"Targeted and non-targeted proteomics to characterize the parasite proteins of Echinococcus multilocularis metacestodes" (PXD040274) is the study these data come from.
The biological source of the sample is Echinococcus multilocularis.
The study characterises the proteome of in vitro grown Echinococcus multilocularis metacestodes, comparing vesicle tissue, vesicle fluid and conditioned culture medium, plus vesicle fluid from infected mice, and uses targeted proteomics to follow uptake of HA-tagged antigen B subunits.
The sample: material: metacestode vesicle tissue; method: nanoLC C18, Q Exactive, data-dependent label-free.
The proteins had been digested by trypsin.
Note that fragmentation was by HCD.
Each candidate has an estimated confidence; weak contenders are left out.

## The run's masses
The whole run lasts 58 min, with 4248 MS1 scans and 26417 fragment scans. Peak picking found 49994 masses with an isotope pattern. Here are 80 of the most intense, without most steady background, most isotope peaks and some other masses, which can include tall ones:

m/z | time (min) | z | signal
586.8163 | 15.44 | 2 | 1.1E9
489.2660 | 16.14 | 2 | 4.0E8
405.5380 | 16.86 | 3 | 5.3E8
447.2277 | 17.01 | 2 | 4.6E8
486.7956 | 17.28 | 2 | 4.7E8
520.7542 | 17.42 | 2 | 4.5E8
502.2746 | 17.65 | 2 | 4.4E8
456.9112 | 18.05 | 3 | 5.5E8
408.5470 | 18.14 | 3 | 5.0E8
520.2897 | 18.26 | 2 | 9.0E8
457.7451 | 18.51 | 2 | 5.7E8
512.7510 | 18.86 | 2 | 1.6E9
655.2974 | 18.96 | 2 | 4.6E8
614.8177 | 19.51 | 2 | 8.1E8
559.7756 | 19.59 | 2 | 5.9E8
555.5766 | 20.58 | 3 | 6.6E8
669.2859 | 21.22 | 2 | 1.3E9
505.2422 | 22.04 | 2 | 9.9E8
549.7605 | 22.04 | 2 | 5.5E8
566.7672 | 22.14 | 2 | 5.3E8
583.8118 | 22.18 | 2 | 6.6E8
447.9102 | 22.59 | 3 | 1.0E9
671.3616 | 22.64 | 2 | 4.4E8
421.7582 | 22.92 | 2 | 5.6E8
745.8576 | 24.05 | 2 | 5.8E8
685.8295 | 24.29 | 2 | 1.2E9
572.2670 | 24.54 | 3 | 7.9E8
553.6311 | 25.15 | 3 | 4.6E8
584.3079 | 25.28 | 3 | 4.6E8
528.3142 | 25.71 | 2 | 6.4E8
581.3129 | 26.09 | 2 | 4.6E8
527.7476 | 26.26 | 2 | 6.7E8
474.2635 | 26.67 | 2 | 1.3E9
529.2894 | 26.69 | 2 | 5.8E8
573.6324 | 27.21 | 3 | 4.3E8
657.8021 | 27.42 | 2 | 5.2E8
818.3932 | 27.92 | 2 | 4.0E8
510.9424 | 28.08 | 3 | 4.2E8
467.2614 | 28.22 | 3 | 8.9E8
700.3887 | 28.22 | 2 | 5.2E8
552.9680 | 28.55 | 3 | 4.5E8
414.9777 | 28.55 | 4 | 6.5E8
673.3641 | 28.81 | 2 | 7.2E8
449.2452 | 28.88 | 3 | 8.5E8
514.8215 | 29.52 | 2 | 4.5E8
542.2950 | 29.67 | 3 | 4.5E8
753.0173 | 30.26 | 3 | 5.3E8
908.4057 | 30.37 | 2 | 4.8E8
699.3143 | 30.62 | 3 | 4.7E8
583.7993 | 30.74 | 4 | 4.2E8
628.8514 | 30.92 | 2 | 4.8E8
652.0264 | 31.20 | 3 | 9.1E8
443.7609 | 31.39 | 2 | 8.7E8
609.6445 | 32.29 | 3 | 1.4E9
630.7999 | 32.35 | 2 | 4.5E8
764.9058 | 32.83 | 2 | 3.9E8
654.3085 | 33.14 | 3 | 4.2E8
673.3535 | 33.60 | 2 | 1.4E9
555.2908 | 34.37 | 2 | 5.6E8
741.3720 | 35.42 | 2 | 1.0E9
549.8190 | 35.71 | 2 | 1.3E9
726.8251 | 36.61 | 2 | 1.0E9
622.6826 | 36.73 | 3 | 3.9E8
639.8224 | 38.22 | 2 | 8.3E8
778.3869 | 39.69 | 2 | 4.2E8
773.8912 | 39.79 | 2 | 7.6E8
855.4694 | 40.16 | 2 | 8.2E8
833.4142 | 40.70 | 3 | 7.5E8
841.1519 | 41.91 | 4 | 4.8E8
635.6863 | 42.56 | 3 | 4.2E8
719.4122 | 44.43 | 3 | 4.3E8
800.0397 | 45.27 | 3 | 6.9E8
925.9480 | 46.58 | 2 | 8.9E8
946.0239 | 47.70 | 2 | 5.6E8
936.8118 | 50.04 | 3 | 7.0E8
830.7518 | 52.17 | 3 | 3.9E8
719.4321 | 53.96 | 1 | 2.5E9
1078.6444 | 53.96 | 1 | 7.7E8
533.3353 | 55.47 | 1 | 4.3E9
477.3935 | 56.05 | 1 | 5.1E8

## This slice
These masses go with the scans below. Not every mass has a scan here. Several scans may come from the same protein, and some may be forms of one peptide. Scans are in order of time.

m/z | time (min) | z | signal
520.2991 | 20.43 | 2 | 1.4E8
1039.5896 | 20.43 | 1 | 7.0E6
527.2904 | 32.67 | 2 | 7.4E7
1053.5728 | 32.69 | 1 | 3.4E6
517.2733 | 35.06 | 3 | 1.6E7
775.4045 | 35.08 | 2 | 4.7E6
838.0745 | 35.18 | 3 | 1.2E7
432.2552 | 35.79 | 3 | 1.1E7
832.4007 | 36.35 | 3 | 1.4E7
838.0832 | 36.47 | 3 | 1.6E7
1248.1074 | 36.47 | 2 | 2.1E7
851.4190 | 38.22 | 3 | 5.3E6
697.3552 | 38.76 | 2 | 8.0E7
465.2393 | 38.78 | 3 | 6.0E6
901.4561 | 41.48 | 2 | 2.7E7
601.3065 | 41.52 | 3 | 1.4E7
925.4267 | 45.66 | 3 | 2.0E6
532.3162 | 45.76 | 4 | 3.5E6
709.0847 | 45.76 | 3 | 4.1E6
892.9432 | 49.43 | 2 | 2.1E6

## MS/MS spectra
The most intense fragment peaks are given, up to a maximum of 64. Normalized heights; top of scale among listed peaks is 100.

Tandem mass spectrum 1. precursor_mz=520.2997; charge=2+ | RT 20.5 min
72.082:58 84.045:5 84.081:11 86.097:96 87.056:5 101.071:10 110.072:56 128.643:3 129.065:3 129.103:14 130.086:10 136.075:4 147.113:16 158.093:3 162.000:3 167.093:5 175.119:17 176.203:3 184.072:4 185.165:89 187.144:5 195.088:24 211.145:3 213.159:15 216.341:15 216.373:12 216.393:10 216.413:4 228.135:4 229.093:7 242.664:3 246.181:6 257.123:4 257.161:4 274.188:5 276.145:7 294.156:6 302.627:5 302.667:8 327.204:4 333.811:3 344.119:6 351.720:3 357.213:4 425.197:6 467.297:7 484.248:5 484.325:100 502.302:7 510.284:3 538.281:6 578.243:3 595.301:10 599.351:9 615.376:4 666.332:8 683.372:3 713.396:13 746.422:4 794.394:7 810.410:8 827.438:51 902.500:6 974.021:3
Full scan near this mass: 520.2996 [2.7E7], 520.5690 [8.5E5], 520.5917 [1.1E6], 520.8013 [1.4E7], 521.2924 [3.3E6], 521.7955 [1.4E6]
Top candidate: VINNDPIVR
Match probability: 99%
Runners-up: n/a
Labelled peaks:
72.082 58 immonium V
84.045 5 ?
84.081 11 ?
86.097 96 immonium L/I
87.056 5 immonium N
101.071 10 ?
110.072 56 ?
128.643 3 ?
129.065 3 ?
129.103 14 ?
130.086 10 ?
136.075 4 ?
147.113 16 ?
158.093 3 y1-NH3+
162.000 3 ?
167.093 5 ?
175.119 17 y1+
176.203 3 ?
184.072 4 ?
185.165 89 a2+
187.144 5 ?
195.088 24 ?
211.145 3 internal-PI
213.159 15 b2+
216.341 15 ?
216.373 12 ?
216.393 10 ?
216.413 4 ?
228.135 4 internal-IN
229.093 7 internal-NN
242.664 3 y4++
246.181 6 ?
257.123 4 ?
257.161 4 y2-NH3+
274.188 5 y2+
276.145 7 ?
294.156 6 ?
302.627 5 ?
302.667 8 ?
327.204 4 b3+
333.811 3 ?
344.119 6 internal-NND
351.720 3 ?
357.213 4 ?
425.197 6 ?
467.297 7 y4-NH3+
484.248 5 ?
484.325 100 y4+
502.302 7 ?
510.284 3 ?
538.281 6 ?
578.243 3 ?
595.301 10 ?
599.351 9 y5+
615.376 4 ?
666.332 8 ?
683.372 3 ?
713.396 13 y6+
746.422 4 ?
794.394 7 ?
810.410 8 y7-NH3+
827.438 51 y7+
902.500 6 ?
974.021 3 ?
Probably mixed in: HGVMIGAQVK (2+, m/z 520.29): y1+ 147.11, b2+ 195.09, y2+ 246.18, b3+ 294.16, b4+ 425.20, y5+ 502.30, b5+ 538.28, b6+ 595.30, y7+ 746.42, b8+ 794.39

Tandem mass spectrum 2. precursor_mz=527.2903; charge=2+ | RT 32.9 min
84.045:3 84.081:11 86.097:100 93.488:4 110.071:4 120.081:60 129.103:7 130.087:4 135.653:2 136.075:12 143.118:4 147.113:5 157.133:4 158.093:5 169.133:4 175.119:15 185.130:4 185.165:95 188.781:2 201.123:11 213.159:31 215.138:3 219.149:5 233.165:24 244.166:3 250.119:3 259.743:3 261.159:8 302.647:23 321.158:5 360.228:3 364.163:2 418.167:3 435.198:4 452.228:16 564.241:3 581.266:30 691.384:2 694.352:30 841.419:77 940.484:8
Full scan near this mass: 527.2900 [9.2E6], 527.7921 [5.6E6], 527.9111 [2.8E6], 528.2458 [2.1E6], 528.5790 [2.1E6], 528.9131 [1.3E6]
Top candidate: LVFLENYR
Match probability: 98%
Runners-up: n/a
Labelled peaks:
84.045 3 immonium E-H2O
84.081 11 ?
86.097 100 immonium L/I
93.488 4 ?
110.071 4 ?
120.081 60 immonium F
129.103 7 ?
130.087 4 ?
135.653 2 ?
136.075 12 immonium Y
143.118 4 ?
147.113 5 ?
157.133 4 ?
158.093 5 y1-NH3+
169.133 4 ?
175.119 15 y1+
185.130 4 ?
185.165 95 a2+
188.781 2 ?
201.123 11 ?
213.159 31 b2+
215.138 3 ?
219.149 5 ?
233.165 24 internal-FL-CO
244.166 3 ?
250.119 3 ?
259.743 3 ?
261.159 8 internal-FL
302.647 23 ?
321.158 5 y2-NH3+
360.228 3 b3+
364.163 2 ?
418.167 3 ?
435.198 4 y3-NH3+
452.228 16 y3+
564.241 3 y4-NH3+
581.266 30 y4+
691.384 2 ?
694.352 30 y5+
841.419 77 y6+
940.484 8 y7+

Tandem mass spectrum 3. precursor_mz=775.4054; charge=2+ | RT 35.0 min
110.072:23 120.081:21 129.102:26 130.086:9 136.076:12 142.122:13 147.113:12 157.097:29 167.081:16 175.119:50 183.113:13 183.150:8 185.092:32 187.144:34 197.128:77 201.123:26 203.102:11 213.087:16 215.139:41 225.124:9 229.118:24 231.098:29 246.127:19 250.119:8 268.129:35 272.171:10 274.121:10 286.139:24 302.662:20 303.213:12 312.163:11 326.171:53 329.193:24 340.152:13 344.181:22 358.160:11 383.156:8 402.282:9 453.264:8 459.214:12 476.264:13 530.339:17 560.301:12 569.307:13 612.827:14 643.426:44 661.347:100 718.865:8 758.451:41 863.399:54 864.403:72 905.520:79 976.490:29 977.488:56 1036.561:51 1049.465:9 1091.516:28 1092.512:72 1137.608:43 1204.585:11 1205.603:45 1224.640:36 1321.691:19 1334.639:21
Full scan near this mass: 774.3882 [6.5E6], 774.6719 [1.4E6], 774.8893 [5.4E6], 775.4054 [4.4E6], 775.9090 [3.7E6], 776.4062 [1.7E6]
Top candidate: IDPSTMFDIQVKR
Match probability: 99%
Runners-up: n/a
Labelled peaks:
110.072 23 ?
120.081 21 immonium F
129.102 26 ?
130.086 9 ?
136.076 12 ?
142.122 13 ?
147.113 12 ?
157.097 29 ?
167.081 16 ?
175.119 50 y1+
183.113 13 ?
183.150 8 ?
185.092 32 ?
187.144 34 ?
197.128 77 ?
201.123 26 a2+
203.102 11 ?
213.087 16 ?
215.139 41 ?
225.124 9 ?
229.118 24 b2+
231.098 29 ?
246.127 19 ?
250.119 8 ?
268.129 35 internal-PST-H2O
272.171 10 ?
274.121 10 ?
286.139 24 internal-PST
302.662 20 ?
303.213 12 y2+
312.163 11 ?
326.171 53 b3+
329.193 24 ?
340.152 13 ?
344.181 22 ?
358.160 11 ?
383.156 8 ?
402.282 9 y3+
453.264 8 y7++
459.214 12 ?
476.264 13 ?
530.339 17 y4+
560.301 12 y9-H2O++
569.307 13 y9++
612.827 14 y10++
643.426 44 y5+
661.347 100 y11++
718.865 8 y12++
758.451 41 y6+
863.399 54 ?
864.403 72 ?
905.520 79 y7+
976.490 29 ?
977.488 56 ?
1036.561 51 y8+
1049.465 9 ?
1091.516 28 ?
1092.512 72 ?
1137.608 43 y9+
1204.585 11 ?
1205.603 45 ?
1224.640 36 y10+
1321.691 19 y11+
1334.639 21 ?

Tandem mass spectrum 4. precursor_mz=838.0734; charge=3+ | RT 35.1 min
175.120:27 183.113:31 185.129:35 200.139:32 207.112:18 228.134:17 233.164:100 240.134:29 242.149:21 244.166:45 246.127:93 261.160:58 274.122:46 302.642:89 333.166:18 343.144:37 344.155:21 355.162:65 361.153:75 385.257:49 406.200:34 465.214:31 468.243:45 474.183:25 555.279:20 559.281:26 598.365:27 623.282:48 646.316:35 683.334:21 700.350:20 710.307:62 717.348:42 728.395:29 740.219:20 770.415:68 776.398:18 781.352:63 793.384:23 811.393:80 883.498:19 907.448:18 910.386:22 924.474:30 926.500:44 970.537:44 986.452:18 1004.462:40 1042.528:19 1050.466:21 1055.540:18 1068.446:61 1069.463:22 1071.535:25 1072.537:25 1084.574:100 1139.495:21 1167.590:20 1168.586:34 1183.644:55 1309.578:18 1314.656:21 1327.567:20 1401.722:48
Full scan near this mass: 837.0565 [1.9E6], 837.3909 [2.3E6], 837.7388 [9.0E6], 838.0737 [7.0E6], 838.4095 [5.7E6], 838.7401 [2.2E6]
Top candidate: IFPAADLSQQISTAGTEASGTGNM(+15.99)K at M+1
Match probability: 90%
Runners-up: n/a
Labelled peaks:
175.120 27 ?
183.113 31 ?
185.129 35 ?
200.139 32 ?
207.112 18 ?
228.134 17 ?
233.164 100 a2+
240.134 29 internal-PAA
242.149 21 ?
244.166 45 ?
246.127 93 ?
261.160 58 b2+
274.122 46 ?
302.642 89 ?
333.166 18 ?
343.144 37 ?
344.155 21 internal-SQQ
355.162 65 internal-PAAD
361.153 75 ?
385.257 49 ?
406.200 34 ?
465.214 31 y4+
468.243 45 internal-PAADL
474.183 25 ?
555.279 20 internal-PAADLS
559.281 26 y6-CH4SO+
598.365 27 ?
623.282 48 y6+
646.316 35 y7-CH4SO+
683.334 21 ?
700.350 20 ?
710.307 62 y7+
717.348 42 y8-CH4SO+
728.395 29 b7+
740.219 20 ?
770.415 68 ?
776.398 18 ?
781.352 63 y8+
793.384 23 ?
811.393 80 ?
883.498 19 ?
907.448 18 ?
910.386 22 y9+
924.474 30 ?
926.500 44 ?
970.537 44 ?
986.452 18 ?
1004.462 40 y11-CH4SO+
1042.528 19 ?
1050.466 21 y11-H2O+
1055.540 18 ?
1068.446 61 y11+
1069.463 22 ?
1071.535 25 b10+
1072.537 25 b10+ M+1
1084.574 100 ?
1139.495 21 y12+
1167.590 20 b11-NH3+
1168.586 34 b11-NH3+ M+1
1183.644 55 ?
1309.578 18 y14-H2O+
1314.656 21 ?
1327.567 20 y14+
1401.722 48 ?

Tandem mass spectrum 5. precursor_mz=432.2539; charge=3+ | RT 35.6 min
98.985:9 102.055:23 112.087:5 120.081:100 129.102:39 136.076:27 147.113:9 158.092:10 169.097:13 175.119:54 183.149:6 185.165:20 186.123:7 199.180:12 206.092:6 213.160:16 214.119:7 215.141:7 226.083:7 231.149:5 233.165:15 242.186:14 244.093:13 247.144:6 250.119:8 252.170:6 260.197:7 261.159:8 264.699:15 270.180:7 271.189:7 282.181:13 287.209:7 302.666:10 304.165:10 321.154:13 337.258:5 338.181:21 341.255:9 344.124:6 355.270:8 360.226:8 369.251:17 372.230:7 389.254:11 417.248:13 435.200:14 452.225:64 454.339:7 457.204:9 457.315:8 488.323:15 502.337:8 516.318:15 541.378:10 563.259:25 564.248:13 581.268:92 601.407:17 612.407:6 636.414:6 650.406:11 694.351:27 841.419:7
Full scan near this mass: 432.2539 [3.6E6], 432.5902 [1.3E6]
Relative to scan 2, this peptide measures about 241.17 Da heavier. Shared peaks include scan 2's y1+, y3+, y4+, y5+ and y6+. Shifted by that mass: scan 2's b2+ to 454.34 (b4+ here), b3+ to 601.41 (b5+ here).
Top candidate: LKLVFLENYR
Match probability: 99%
Runners-up: n/a
Labelled peaks:
98.985 9 ?
102.055 23 immonium E
112.087 5 immonium R-NH3
120.081 100 immonium F
129.102 39 ?
136.076 27 immonium Y
147.113 9 ?
158.092 10 y1-NH3+
169.097 13 ?
175.119 54 y1+
183.149 6 ?
185.165 20 internal-LV-CO
186.123 7 ?
199.180 12 ?
206.092 6 ?
213.160 16 internal-LV
214.119 7 ?
215.141 7 ?
226.083 7 internal-EN-H2O
231.149 5 ?
233.165 15 internal-FL-CO
242.186 14 b2+
244.093 13 internal-EN
247.144 6 internal-VF
250.119 8 ?
252.170 6 ?
260.197 7 ?
261.159 8 internal-FL
264.699 15 ?
270.180 7 ?
271.189 7 ?
282.181 13 ?
287.209 7 ?
302.666 10 ?
304.165 10 ?
321.154 13 y2-NH3+
337.258 5 b3-H2O+
338.181 21 y2+
341.255 9 internal-KLV
344.124 6 ?
355.270 8 b3+
360.226 8 internal-LVF
369.251 17 ?
372.230 7 ?
389.254 11 ?
417.248 13 ?
435.200 14 y3-NH3+
452.225 64 y3+
454.339 7 b4+
457.204 9 ?
457.315 8 ?
488.323 15 internal-KLVF
502.337 8 ?
516.318 15 ?
541.378 10 ?
563.259 25 y4-H2O+
564.248 13 ?
581.268 92 y4+
601.407 17 b5+
612.407 6 ?
636.414 6 ?
650.406 11 ?
694.351 27 y5+
841.419 7 y6+

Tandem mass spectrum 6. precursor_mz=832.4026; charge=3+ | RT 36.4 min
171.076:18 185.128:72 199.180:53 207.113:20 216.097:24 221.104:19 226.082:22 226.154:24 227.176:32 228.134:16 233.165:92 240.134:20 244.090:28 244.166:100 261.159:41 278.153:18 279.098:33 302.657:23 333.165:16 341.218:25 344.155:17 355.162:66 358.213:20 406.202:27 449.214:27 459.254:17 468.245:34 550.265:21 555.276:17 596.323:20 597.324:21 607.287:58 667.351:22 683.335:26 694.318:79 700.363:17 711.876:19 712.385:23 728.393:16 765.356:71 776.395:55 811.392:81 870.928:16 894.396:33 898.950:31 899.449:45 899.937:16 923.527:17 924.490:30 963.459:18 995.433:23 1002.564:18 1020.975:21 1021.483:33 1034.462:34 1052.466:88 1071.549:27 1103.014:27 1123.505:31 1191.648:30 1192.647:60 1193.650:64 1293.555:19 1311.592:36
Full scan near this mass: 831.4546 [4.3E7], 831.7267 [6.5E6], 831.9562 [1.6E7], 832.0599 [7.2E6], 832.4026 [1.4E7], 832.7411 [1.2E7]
Top candidate: IFPAADLSQQISTAGTEASGTGNMK
Match probability: 90%
Runners-up: n/a
Labelled peaks:
171.076 18 ?
185.128 72 ?
199.180 53 ?
207.113 20 ?
216.097 24 internal-ASG
221.104 19 ?
226.082 22 ?
226.154 24 ?
227.176 32 ?
228.134 16 ?
233.165 92 a2+
240.134 20 internal-PAA
244.090 28 ?
244.166 100 ?
261.159 41 b2+
278.153 18 y2+
279.098 33 ?
302.657 23 ?
333.165 16 ?
341.218 25 ?
344.155 17 internal-SQQ
355.162 66 internal-PAAD
358.213 20 b3+
406.202 27 ?
449.214 27 y4+
459.254 17 ?
468.245 34 internal-PAADL
550.265 21 y5+
555.276 17 internal-PAADLS
596.323 20 ?
597.324 21 ?
607.287 58 y6+
667.351 22 ?
683.335 26 ?
694.318 79 y7+
700.363 17 ?
711.876 19 ?
712.385 23 ?
728.393 16 b7+
765.356 71 y8+
776.395 55 ?
811.392 81 ?
870.928 16 ?
894.396 33 y9+
898.950 31 ?
899.449 45 ?
899.937 16 ?
923.527 17 ?
924.490 30 ?
963.459 18 ?
995.433 23 ?
1002.564 18 ?
1020.975 21 ?
1021.483 33 ?
1034.462 34 y11-H2O+
1052.466 88 y11+
1071.549 27 b10+
1103.014 27 ?
1123.505 31 y12+
1191.648 30 ?
1192.647 60 ?
1193.650 64 ?
1293.555 19 ?
1311.592 36 y14+

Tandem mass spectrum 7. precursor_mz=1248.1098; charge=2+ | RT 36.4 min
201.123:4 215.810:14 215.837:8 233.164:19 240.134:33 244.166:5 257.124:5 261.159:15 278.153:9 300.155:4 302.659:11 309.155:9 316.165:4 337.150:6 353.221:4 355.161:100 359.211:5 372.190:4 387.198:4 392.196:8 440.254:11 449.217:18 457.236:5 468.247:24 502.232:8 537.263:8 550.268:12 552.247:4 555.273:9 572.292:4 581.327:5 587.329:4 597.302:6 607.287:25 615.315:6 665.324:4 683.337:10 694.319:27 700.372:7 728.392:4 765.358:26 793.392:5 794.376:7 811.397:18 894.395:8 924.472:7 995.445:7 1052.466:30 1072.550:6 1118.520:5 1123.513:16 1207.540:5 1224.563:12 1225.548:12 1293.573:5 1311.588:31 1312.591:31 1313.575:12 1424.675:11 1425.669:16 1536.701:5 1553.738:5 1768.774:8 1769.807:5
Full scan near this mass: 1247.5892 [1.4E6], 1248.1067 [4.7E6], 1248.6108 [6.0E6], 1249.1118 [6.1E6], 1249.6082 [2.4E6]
Same neutral mass as scan 6, at another charge and at about the same time. Shared peaks include scan 6's y5+, y6+, y7+, y8+, y9+, y11+, y12+ and y14+.
Top candidate: IFPAADLSQQISTAGTEASGTGNMK
Match probability: 99%
Runners-up: n/a
Labelled peaks:
201.123 4 ?
215.810 14 ?
215.837 8 ?
233.164 19 a2+
240.134 33 internal-PAA
244.166 5 ?
257.124 5 ?
261.159 15 b2+
278.153 9 y2+
300.155 4 internal-ADL
302.659 11 ?
309.155 9 ?
316.165 4 internal-FPA
337.150 6 ?
353.221 4 ?
355.161 100 internal-PAAD
359.211 5 ?
372.190 4 ?
387.198 4 ?
392.196 8 y3+
440.254 11 ?
449.217 18 y4+
457.236 5 ?
468.247 24 internal-PAADL
502.232 8 ?
537.263 8 ?
550.268 12 y5+
552.247 4 ?
555.273 9 internal-PAADLS
572.292 4 ?
581.327 5 ?
587.329 4 ?
597.302 6 b6-H2O+
607.287 25 y6+
615.315 6 b6+
665.324 4 ?
683.337 10 ?
694.319 27 y7+
700.372 7 ?
728.392 4 b7+
765.358 26 y8+
793.392 5 ?
794.376 7 ?
811.397 18 ?
894.395 8 y9+
924.472 7 ?
995.445 7 y10+
1052.466 30 y11+
1072.550 6 ?
1118.520 5 ?
1123.513 16 y12+
1207.540 5 y13-NH3+
1224.563 12 y13+
1225.548 12 ?
1293.573 5 y14-H2O+
1311.588 31 y14+
1312.591 31 y14+ M+1
1313.575 12 ?
1424.675 11 y15+
1425.669 16 y15+ M+1
1536.701 5 ?
1553.738 5 ?
1768.774 8 ?
1769.807 5 ?

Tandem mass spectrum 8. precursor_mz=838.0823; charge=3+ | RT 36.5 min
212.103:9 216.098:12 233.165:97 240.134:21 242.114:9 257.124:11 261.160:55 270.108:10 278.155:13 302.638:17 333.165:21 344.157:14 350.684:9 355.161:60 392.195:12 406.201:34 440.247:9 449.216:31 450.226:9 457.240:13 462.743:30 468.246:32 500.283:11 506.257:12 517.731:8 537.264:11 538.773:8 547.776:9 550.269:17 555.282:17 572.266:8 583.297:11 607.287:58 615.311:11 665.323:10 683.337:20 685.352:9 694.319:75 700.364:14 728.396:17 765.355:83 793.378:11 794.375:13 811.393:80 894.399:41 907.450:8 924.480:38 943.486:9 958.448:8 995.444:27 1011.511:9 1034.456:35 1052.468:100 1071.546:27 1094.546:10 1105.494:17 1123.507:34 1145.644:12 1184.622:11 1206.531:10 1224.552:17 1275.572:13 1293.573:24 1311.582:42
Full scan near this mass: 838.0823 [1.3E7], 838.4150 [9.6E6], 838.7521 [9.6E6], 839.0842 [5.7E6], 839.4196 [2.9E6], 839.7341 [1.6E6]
Top candidate: IFP(+15.99)AADLSQQISTAGTEASGTGNMK at M+1
Match probability: 30%
Runners-up: n/a
Labelled peaks:
212.103 9 ?
216.098 12 internal-SQ
233.165 97 a2+
240.134 21 ?
242.114 9 ?
257.124 11 internal-QQ
261.160 55 b2+
270.108 10 ?
278.155 13 y2+
302.638 17 ?
333.165 21 ?
344.157 14 internal-SQQ
350.684 9 ?
355.161 60 ?
392.195 12 y3+
406.201 34 ?
440.247 9 ?
449.216 31 y4+
450.226 9 ?
457.240 13 internal-LSQQ
462.743 30 ?
468.246 32 ?
500.283 11 ?
506.257 12 ?
517.731 8 y11-H2O++
537.264 11 ?
538.773 8 ?
547.776 9 ?
550.269 17 y5+
555.282 17 ?
572.266 8 ?
583.297 11 ?
607.287 58 y6+
615.311 11 ?
665.323 10 ?
683.337 20 ?
685.352 9 ?
694.319 75 y7+
700.364 14 ?
728.396 17 ?
765.355 83 y8+
793.378 11 ?
794.375 13 ?
811.393 80 ?
894.399 41 y9+
907.450 8 ?
924.480 38 ?
943.486 9 ?
958.448 8 ?
995.444 27 y10+
1011.511 9 ?
1034.456 35 y11-H2O+
1052.468 100 y11+
1071.546 27 ?
1094.546 10 ?
1105.494 17 y12-H2O+
1123.507 34 y12+
1145.644 12 ?
1184.622 11 ?
1206.531 10 y13-H2O+
1224.552 17 y13+
1275.572 13 ?
1293.573 24 y14-H2O+
1311.582 42 y14+

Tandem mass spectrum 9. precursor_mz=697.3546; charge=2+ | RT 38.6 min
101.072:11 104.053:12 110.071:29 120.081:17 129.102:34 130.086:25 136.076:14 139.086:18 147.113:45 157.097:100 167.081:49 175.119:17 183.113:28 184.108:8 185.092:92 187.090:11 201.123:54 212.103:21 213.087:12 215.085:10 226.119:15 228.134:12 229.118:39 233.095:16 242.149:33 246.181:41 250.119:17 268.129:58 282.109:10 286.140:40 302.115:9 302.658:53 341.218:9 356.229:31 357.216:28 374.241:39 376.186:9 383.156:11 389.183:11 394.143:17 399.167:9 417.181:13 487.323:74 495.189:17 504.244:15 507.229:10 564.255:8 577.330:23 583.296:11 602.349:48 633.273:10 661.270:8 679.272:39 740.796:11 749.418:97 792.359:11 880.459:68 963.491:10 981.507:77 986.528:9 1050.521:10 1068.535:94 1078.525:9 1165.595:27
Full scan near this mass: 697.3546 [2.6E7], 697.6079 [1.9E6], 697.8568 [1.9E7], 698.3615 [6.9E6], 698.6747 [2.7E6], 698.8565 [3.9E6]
Compared with scan 3, the neutral mass is about 156.10 Da lighter. Recurring here: that scan's b2+. Shifted by that mass: scan 3's y2+ to 147.11 (y1+ here), y3+ to 246.18 (y2+ here), y4+ to 374.24 (y3+ here), y5+ to 487.32 (y4+ here), y6+ to 602.35 (y5+ here).
Top candidate: IDPSTMFDIQVK
Match probability: 99%
Runners-up: n/a
Labelled peaks:
101.072 11 immonium Q
104.053 12 immonium M
110.071 29 ?
120.081 17 immonium F
129.102 34 y1-H2O+
130.086 25 y1-NH3+
136.076 14 ?
139.086 18 ?
147.113 45 y1+
157.097 100 internal-PS-CO
167.081 49 internal-PS-H2O
175.119 17 ?
183.113 28 ?
184.108 8 ?
185.092 92 internal-PS
187.090 11 ?
201.123 54 a2+
212.103 21 ?
213.087 12 internal-DP
215.085 10 internal-TM-H2O
226.119 15 ?
228.134 12 internal-QV
229.118 39 b2+
233.095 16 internal-TM
242.149 33 internal-IQ
246.181 41 y2+
250.119 17 ?
268.129 58 internal-PST-H2O
282.109 10 ?
286.140 40 internal-PST
302.115 9 ?
302.658 53 ?
341.218 9 internal-IQV
356.229 31 y3-H2O+
357.216 28 y3-NH3+
374.241 39 y3+
376.186 9 internal-FDI
383.156 11 ?
389.183 11 ?
394.143 17 internal-MFD
399.167 9 ?
417.181 13 internal-PSTM
487.323 74 y4+
495.189 17 internal-TMFD
504.244 15 internal-FDIQ
507.229 10 internal-MFDI
564.255 8 ?
577.330 23 ?
583.296 11 y10++
602.349 48 y5+
633.273 10 ?
661.270 8 ?
679.272 39 internal-PSTMFD
740.796 11 ?
749.418 97 y6+
792.359 11 b7+
880.459 68 y7+
963.491 10 y8-H2O+
981.507 77 y8+
986.528 9 ?
1050.521 10 y9-H2O+
1068.535 94 y9+
1078.525 9 ?
1165.595 27 y10+

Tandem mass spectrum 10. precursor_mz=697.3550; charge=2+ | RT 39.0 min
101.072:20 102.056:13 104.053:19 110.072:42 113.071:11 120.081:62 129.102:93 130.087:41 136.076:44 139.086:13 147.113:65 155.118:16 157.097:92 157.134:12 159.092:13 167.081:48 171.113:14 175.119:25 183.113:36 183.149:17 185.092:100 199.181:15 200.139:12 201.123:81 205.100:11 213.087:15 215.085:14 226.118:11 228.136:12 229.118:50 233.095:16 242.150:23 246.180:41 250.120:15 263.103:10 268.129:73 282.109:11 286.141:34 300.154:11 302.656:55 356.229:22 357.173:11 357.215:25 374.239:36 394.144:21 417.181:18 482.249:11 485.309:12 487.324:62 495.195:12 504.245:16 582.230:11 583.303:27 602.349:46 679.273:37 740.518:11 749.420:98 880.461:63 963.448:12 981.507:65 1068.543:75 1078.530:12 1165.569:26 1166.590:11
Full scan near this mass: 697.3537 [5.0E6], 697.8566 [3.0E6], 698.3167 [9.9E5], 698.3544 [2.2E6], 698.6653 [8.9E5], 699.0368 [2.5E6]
The same precursor as scan 9 and at about the same time. Recurring here: that scan's y3+, y4+, y5+, y6+, y7+, y8+, y9+ and y10++.
Top candidate: IDPSTMFDIQVK
Match probability: 99%
Runners-up: n/a
Labelled peaks:
101.072 20 immonium Q
102.056 13 ?
104.053 19 immonium M
110.072 42 ?
113.071 11 ?
120.081 62 immonium F
129.102 93 y1-H2O+
130.087 41 y1-NH3+
136.076 44 ?
139.086 13 ?
147.113 65 y1+
155.118 16 ?
157.097 92 internal-PS-CO
157.134 12 ?
159.092 13 ?
167.081 48 internal-PS-H2O
171.113 14 ?
175.119 25 ?
183.113 36 ?
183.149 17 ?
185.092 100 internal-PS
199.181 15 ?
200.139 12 internal-QV-CO
201.123 81 a2+
205.100 11 internal-TM-CO
213.087 15 internal-DP
215.085 14 internal-TM-H2O
226.118 11 ?
228.136 12 internal-QV
229.118 50 b2+
233.095 16 internal-TM
242.150 23 internal-IQ
246.180 41 y2+
250.120 15 ?
263.103 10 internal-FD
268.129 73 internal-PST-H2O
282.109 11 ?
286.141 34 internal-PST
300.154 11 ?
302.656 55 ?
356.229 22 y3-H2O+
357.173 11 ?
357.215 25 y3-NH3+
374.239 36 y3+
394.144 21 internal-MFD
417.181 18 internal-PSTM
482.249 11 y8-H2O++
485.309 12 ?
487.324 62 y4+
495.195 12 internal-TMFD
504.245 16 internal-FDIQ
582.230 11 ?
583.303 27 y10++
602.349 46 y5+
679.273 37 internal-PSTMFD
740.518 11 ?
749.420 98 y6+
880.461 63 y7+
963.448 12 ?
981.507 65 y8+
1068.543 75 y9+
1078.530 12 ?
1165.569 26 ?
1166.590 11 ?

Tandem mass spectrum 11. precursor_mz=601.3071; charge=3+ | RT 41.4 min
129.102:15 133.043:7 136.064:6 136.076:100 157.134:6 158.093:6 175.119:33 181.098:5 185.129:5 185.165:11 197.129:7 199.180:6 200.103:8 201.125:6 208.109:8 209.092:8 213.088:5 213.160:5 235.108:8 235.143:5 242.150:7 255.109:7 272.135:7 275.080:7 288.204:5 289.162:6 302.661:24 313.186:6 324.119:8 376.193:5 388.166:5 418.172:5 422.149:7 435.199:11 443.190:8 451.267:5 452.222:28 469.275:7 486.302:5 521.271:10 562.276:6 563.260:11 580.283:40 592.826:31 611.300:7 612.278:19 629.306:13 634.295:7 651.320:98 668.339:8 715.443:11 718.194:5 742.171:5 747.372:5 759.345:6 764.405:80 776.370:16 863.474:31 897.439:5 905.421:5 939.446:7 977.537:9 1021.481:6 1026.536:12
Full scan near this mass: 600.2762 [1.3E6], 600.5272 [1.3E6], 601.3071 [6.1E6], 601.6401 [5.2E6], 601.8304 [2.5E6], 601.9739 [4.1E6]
Top candidate: QLLNC(+57.02)FYVIAQYNR
Match probability: 99%
Runners-up: n/a
Labelled peaks:
129.102 15 ?
133.043 7 immonium C(cam)
136.064 6 ?
136.076 100 immonium Y
157.134 6 internal-IA-CO
158.093 6 y1-NH3+
175.119 33 y1+
181.098 5 ?
185.129 5 internal-IA
185.165 11 internal-VI-CO
197.129 7 ?
199.180 6 ?
200.103 8 internal-AQ
201.125 6 ?
208.109 8 ?
209.092 8 ?
213.088 5 ?
213.160 5 internal-VI
235.108 8 ?
235.143 5 ?
242.150 7 b2+
255.109 7 ?
272.135 7 y2-NH3+
275.080 7 internal-NC(+57.02)
288.204 5 ?
289.162 6 y2+
302.661 24 ?
313.186 6 internal-IAQ
324.119 8 ?
376.193 5 ?
388.166 5 internal-LNC(+57.02)
418.172 5 ?
422.149 7 internal-NC(+57.02)F
435.199 11 y3-NH3+
443.190 8 ?
451.267 5 b4-H2O+
452.222 28 y3+
469.275 7 b4+
486.302 5 ?
521.271 10 ?
562.276 6 y4-H2O+
563.260 11 y4-NH3+
580.283 40 y4+
592.826 31 ?
611.300 7 b5-H2O+
612.278 19 b5-NH3+
629.306 13 b5+
634.295 7 y5-NH3+
651.320 98 y5+
668.339 8 ?
715.443 11 ?
718.194 5 ?
742.171 5 ?
747.372 5 y6-NH3+
759.345 6 b6-NH3+
764.405 80 y6+
776.370 16 b6+
863.474 31 y7+
897.439 5 ?
905.421 5 ?
939.446 7 b7+
977.537 9 ?
1021.481 6 b8-NH3+
1026.536 12 y8+

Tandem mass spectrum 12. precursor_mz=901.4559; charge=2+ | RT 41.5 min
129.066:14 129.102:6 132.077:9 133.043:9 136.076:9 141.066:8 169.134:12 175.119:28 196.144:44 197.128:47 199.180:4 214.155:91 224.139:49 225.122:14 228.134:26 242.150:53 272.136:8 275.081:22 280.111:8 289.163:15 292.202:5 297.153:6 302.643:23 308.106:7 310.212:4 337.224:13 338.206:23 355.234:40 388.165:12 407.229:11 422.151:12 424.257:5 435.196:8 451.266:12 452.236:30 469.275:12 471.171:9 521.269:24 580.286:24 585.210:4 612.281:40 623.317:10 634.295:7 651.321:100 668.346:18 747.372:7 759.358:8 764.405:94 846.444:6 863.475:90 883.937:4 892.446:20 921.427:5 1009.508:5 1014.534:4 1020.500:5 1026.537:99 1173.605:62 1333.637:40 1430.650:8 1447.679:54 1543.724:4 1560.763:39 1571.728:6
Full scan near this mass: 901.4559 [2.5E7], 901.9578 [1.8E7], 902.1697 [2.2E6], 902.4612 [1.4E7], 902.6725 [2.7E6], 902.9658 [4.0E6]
Same neutral mass as scan 11, at another charge and at about the same time. Shared peaks include scan 11's b4+, y1+, y2+, y4+, y5+, y6+, y7+ and y8+.
Top candidate: QLLNC(+57.02)FYVIAQYNR
Match probability: 99%
Runners-up: n/a
Labelled peaks:
129.066 14 ?
129.102 6 ?
132.077 9 ?
133.043 9 immonium C(cam)
136.076 9 immonium Y
141.066 8 ?
169.134 12 ?
175.119 28 y1+
196.144 44 ?
197.128 47 ?
199.180 4 ?
214.155 91 a2+
224.139 49 b2-H2O+
225.122 14 b2-NH3+
228.134 26 internal-LN
242.150 53 b2+
272.136 8 y2-NH3+
275.081 22 internal-NC(+57.02)
280.111 8 internal-C(+57.02)F-CO
289.163 15 y2+
292.202 5 ?
297.153 6 ?
302.643 23 ?
308.106 7 internal-C(+57.02)F
310.212 4 ?
337.224 13 b3-H2O+
338.206 23 b3-NH3+
355.234 40 b3+
388.165 12 internal-LNC(+57.02)
407.229 11 ?
422.151 12 internal-NC(+57.02)F
424.257 5 ?
435.196 8 y3-NH3+
451.266 12 b4-H2O+
452.236 30 ?
469.275 12 b4+
471.171 9 internal-C(+57.02)FY
521.269 24 ?
580.286 24 y4+
585.210 4 internal-NC(+57.02)FY
612.281 40 b5-NH3+
623.317 10 ?
634.295 7 y5-NH3+
651.321 100 y5+
668.346 18 ?
747.372 7 y6-NH3+
759.358 8 ?
764.405 94 y6+
846.444 6 y7-NH3+
863.475 90 y7+
883.937 4 ?
892.446 20 prec-H2O++
921.427 5 b7-H2O+
1009.508 5 y8-NH3+
1014.534 4 ?
1020.500 5 b8-H2O+
1026.537 99 y8+
1173.605 62 y9+
1333.637 40 y10+
1430.650 8 y11-NH3+
1447.679 54 y11+
1543.724 4 y12-NH3+
1560.763 39 y12+
1571.728 6 ?

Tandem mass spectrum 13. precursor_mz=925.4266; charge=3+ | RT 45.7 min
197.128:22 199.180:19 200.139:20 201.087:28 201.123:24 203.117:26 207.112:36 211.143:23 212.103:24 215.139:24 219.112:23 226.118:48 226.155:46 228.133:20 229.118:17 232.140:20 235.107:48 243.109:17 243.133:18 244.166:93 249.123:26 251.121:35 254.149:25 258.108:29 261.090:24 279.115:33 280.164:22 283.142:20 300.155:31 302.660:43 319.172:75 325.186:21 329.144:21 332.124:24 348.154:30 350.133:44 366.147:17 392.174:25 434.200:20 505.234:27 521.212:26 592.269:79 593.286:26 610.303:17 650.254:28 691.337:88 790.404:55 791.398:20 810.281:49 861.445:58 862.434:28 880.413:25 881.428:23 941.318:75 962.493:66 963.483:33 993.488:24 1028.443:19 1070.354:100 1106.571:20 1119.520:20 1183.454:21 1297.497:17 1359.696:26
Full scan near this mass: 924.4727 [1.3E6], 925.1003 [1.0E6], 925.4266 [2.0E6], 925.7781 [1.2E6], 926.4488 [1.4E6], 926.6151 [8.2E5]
Top candidate: FMLNGALTLGTLDGANIEMC(+57.02)EEC(+57.02)GR at M+2
Match probability: 75%
Runners-up: FMLN(+0.98)GALTLGTLDGANIEMC(+57.02)EEC(+57.02)GR at M+1, 15%
The 1 Da shift has two readings: isotope or deamidation.
Labelled peaks for the first candidate:
197.128 22 ?
199.180 19 ?
200.139 20 ?
201.087 28 ?
201.123 24 ?
203.117 26 ?
207.112 36 ?
211.143 23 ?
212.103 24 ?
215.139 24 ?
219.112 23 ?
226.118 48 ?
226.155 46 ?
228.133 20 ?
229.118 17 ?
232.140 20 y2+
235.107 48 ?
243.109 17 internal-NGA
243.133 18 ?
244.166 93 ?
249.123 26 ?
251.121 35 a2+
254.149 25 ?
258.108 29 ?
261.090 24 ?
279.115 33 b2+
280.164 22 ?
283.142 20 ?
300.155 31 ?
302.660 43 ?
319.172 75 ?
325.186 21 ?
329.144 21 ?
332.124 24 ?
348.154 30 ?
350.133 44 ?
366.147 17 ?
392.174 25 y3+
434.200 20 ?
505.234 27 ?
521.212 26 y4+
592.269 79 ?
593.286 26 ?
610.303 17 ?
650.254 28 y5+
691.337 88 ?
790.404 55 ?
791.398 20 ?
810.281 49 y6+
861.445 58 ?
862.434 28 ?
880.413 25 ?
881.428 23 ?
941.318 75 y7+
962.493 66 ?
963.483 33 ?
993.488 24 ?
1028.443 19 ?
1070.354 100 y8+
1106.571 20 ?
1119.520 20 ?
1183.454 21 y9+
1297.497 17 y10+
1359.696 26 ?

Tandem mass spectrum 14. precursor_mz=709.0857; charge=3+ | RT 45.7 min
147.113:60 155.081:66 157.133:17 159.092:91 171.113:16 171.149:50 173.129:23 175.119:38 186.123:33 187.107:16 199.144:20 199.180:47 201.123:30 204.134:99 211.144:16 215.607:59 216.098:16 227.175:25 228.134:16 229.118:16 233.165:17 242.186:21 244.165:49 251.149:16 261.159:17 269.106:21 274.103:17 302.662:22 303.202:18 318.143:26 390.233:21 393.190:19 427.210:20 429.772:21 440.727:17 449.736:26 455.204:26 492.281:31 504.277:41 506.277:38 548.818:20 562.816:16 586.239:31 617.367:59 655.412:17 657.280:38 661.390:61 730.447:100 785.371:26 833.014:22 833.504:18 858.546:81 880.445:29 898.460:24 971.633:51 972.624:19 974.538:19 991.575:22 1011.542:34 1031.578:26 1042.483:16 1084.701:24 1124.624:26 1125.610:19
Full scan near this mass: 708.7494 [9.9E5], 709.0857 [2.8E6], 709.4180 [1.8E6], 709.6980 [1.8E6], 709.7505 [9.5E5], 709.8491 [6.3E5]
Top candidate: AAPGYHMAKLIIKLINSVGK at M+1
Match probability: 99%
Runners-up: n/a
Labelled peaks:
147.113 60 y1+
155.081 66 ?
157.133 17 ?
159.092 91 ?
171.113 16 ?
171.149 50 ?
173.129 23 ?
175.119 38 ?
186.123 33 y2-H2O+
187.107 16 y2-NH3+
199.144 20 ?
199.180 47 ?
201.123 30 ?
204.134 99 y2+
211.144 16 ?
215.607 59 ?
216.098 16 ?
227.175 25 ?
228.134 16 ?
229.118 16 ?
233.165 17 ?
242.186 21 ?
244.165 49 ?
251.149 16 ?
261.159 17 ?
269.106 21 ?
274.103 17 ?
302.662 22 ?
303.202 18 y3+
318.143 26 internal-PGY
390.233 21 y4+
393.190 19 ?
427.210 20 ?
429.772 21 y8++
440.727 17 ?
449.736 26 ?
455.204 26 internal-PGYH
492.281 31 ?
504.277 41 y5+
506.277 38 ?
548.818 20 ?
562.816 16 ?
586.239 31 ?
617.367 59 y6+
655.412 17 ?
657.280 38 internal-PGYHMA
661.390 61 y18+++
730.447 100 y7+
785.371 26 ?
833.014 22 y15++
833.504 18 ?
858.546 81 y8+
880.445 29 ?
898.460 24 ?
971.633 51 y9+
972.624 19 ?
974.538 19 ?
991.575 22 y18++
1011.542 34 ?
1031.578 26 ?
1042.483 16 ?
1084.701 24 y10+
1124.624 26 ?
1125.610 19 ?

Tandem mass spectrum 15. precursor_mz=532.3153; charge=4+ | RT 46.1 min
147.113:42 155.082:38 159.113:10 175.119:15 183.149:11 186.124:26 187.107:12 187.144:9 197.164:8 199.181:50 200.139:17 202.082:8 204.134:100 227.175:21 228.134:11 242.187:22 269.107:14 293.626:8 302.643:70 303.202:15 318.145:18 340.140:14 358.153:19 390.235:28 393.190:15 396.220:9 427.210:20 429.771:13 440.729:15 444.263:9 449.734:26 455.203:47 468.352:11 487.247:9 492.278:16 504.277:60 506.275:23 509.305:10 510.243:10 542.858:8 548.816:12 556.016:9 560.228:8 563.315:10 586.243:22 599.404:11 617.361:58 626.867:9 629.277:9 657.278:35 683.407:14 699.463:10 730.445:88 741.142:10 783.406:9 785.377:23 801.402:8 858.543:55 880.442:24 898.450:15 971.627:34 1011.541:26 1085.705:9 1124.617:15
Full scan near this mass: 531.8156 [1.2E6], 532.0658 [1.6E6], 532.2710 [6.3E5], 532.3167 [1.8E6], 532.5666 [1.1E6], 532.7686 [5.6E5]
Top candidate: AAPGYHMAKLIIKLINSVGK at M+2
Match probability: 99%
Runners-up: n/a
Labelled peaks:
147.113 42 y1+
155.082 38 ?
159.113 10 ?
175.119 15 ?
183.149 11 ?
186.124 26 y2-H2O+
187.107 12 y2-NH3+
187.144 9 ?
197.164 8 ?
199.181 50 ?
200.139 17 ?
202.082 8 ?
204.134 100 y2+
227.175 21 ?
228.134 11 ?
242.187 22 ?
269.107 14 ?
293.626 8 ?
302.643 70 ?
303.202 15 y3+
318.145 18 internal-PGY
340.140 14 ?
358.153 19 internal-GYH
390.235 28 y4+
393.190 15 ?
396.220 9 ?
427.210 20 ?
429.771 13 y8++
440.729 15 ?
444.263 9 internal-MAKL
449.734 26 ?
455.203 47 internal-PGYH
468.352 11 internal-KLII
487.247 9 y5-NH3+
492.278 16 ?
504.277 60 y5+
506.275 23 ?
509.305 10 ?
510.243 10 ?
542.858 8 y10++
548.816 12 ?
556.016 9 ?
560.228 8 ?
563.315 10 ?
586.243 22 internal-PGYHM
599.404 11 y11++
617.361 58 y6+
626.867 9 ?
629.277 9 ?
657.278 35 internal-PGYHMA
683.407 14 ?
699.463 10 ?
730.445 88 y7+
741.142 10 ?
783.406 9 ?
785.377 23 ?
801.402 8 ?
858.543 55 y8+
880.442 24 ?
898.450 15 ?
971.627 34 y9+
1011.541 26 ?
1085.705 9 ?
1124.617 15 ?

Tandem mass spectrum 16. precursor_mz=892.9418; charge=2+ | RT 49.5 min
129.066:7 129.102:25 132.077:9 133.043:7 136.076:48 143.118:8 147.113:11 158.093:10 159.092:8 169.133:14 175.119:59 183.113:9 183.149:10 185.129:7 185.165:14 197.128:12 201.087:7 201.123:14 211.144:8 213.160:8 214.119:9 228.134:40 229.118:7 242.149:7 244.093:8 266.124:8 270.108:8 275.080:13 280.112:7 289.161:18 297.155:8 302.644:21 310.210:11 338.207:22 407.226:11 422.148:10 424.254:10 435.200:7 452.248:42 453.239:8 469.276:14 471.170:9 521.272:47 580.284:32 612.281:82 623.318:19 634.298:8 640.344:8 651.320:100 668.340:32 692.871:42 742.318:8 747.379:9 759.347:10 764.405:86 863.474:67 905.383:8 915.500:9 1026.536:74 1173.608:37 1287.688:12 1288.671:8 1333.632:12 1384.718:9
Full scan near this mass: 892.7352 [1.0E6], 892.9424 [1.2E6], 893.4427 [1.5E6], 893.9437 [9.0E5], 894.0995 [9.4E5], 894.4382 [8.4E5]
Against scan 12, the neutral mass is about 17.03 Da lighter. Shared peaks include that scan's y2+, y4+, y5+, y6+, y7+, y8+, y9+ and y10+. Moved by the same mass: that scan's b3+ to 338.21, b4+ to 452.25.
Top candidate: (-17.03)-QLLNC(+57.02)FYVIAQYNR
Match probability: 99%
Runners-up: n/a
Labelled peaks:
129.066 7 ?
129.102 25 ?
132.077 9 ?
133.043 7 immonium C(cam)
136.076 48 immonium Y
143.118 8 ?
147.113 11 ?
158.093 10 y1-NH3+
159.092 8 ?
169.133 14 ?
175.119 59 y1+
183.113 9 ?
183.149 10 ?
185.129 7 internal-IA
185.165 14 internal-VI-CO
197.128 12 a2+
201.087 7 ?
201.123 14 ?
211.144 8 ?
213.160 8 internal-VI
214.119 9 ?
228.134 40 internal-LN
229.118 7 ?
242.149 7 ?
244.093 8 ?
266.124 8 ?
270.108 8 ?
275.080 13 internal-NC(+57.02)
280.112 7 ?
289.161 18 y2+
297.155 8 ?
302.644 21 ?
310.210 11 a3+
338.207 22 b3+
407.226 11 ?
422.148 10 internal-NC(+57.02)F
424.254 10 a4+
435.200 7 y3-NH3+
452.248 42 b4+
453.239 8 ?
469.276 14 ?
471.170 9 internal-C(+57.02)FY
521.272 47 ?
580.284 32 y4+
612.281 82 b5+
623.318 19 ?
634.298 8 y5-NH3+
640.344 8 ?
651.320 100 y5+
668.340 32 ?
692.871 42 ?
742.318 8 b6-NH3+
747.379 9 y6-NH3+
759.347 10 b6+
764.405 86 y6+
863.474 67 y7+
905.383 8 b7-NH3+
915.500 9 ?
1026.536 74 y8+
1173.608 37 y9+
1287.688 12 ?
1288.671 8 ?
1333.632 12 y10+
1384.718 9 ?

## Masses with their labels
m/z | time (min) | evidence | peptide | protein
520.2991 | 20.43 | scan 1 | VINNDPIVR | Alpha-1,4 glucan phosphorylase (A0A068Y3L6)
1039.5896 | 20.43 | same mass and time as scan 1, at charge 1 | VINNDPIVR | Alpha-1,4 glucan phosphorylase (A0A068Y3L6)
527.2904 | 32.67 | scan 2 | LVFLENYR | Alpha-1,4 glucan phosphorylase (A0A068Y3L6)
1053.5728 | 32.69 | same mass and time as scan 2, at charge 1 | LVFLENYR | Alpha-1,4 glucan phosphorylase (A0A068Y3L6)
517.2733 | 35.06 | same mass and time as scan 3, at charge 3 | IDPSTMFDIQVKR | Alpha-1,4 glucan phosphorylase (A0A068Y3L6)
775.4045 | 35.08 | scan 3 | IDPSTMFDIQVKR | Alpha-1,4 glucan phosphorylase (A0A068Y3L6)
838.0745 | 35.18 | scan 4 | IFPAADLSQQISTAGTEASGTGNM(+15.99)K at M+1 | Alpha-1,4 glucan phosphorylase (A0A068Y3L6)
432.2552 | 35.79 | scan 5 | LKLVFLENYR | Alpha-1,4 glucan phosphorylase (A0A068Y3L6)
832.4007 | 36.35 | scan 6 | IFPAADLSQQISTAGTEASGTGNMK | Alpha-1,4 glucan phosphorylase (A0A068Y3L6)
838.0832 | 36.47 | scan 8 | IFP(+15.99)AADLSQQISTAGTEASGTGNMK at M+1 (only a guess) | Alpha-1,4 glucan phosphorylase (A0A068Y3L6), if the peptide is right
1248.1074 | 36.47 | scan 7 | IFPAADLSQQISTAGTEASGTGNMK | Alpha-1,4 glucan phosphorylase (A0A068Y3L6)
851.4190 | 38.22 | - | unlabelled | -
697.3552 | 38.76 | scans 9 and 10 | IDPSTMFDIQVK | Alpha-1,4 glucan phosphorylase (A0A068Y3L6)
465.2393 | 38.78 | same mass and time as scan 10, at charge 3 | IDPSTMFDIQVK | Alpha-1,4 glucan phosphorylase (A0A068Y3L6)
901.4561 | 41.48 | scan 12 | QLLNC(+57.02)FYVIAQYNR | Alpha-1,4 glucan phosphorylase (A0A068Y3L6)
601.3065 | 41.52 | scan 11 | QLLNC(+57.02)FYVIAQYNR | Alpha-1,4 glucan phosphorylase (A0A068Y3L6)
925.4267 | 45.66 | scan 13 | FMLNGALTLGTLDGANIEMC(+57.02)EEC(+57.02)GR at M+2 (uncertain) | Alpha-1,4 glucan phosphorylase (A0A068Y3L6)
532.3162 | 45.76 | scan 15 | AAPGYHMAKLIIKLINSVGK at M+2 | Alpha-1,4 glucan phosphorylase (A0A068Y3L6)
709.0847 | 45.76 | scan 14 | AAPGYHMAKLIIKLINSVGK at M+1 | Alpha-1,4 glucan phosphorylase (A0A068Y3L6)
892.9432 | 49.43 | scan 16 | (-17.03)-QLLNC(+57.02)FYVIAQYNR | Alpha-1,4 glucan phosphorylase (A0A068Y3L6)

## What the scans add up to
- Scans 1, 2, 3, 4, 5, 6, 7, 9, 10, 11, 12, 13, 14, 15 and 16: 9 peptides of Alpha-1,4 glucan phosphorylase (EmuJ_000501600, A0A068Y3L6). These scans cover residues 555-567, 574-587, 607-635, 638-647 and 654-703 of its 852 residues. Scan 8 may belong here too.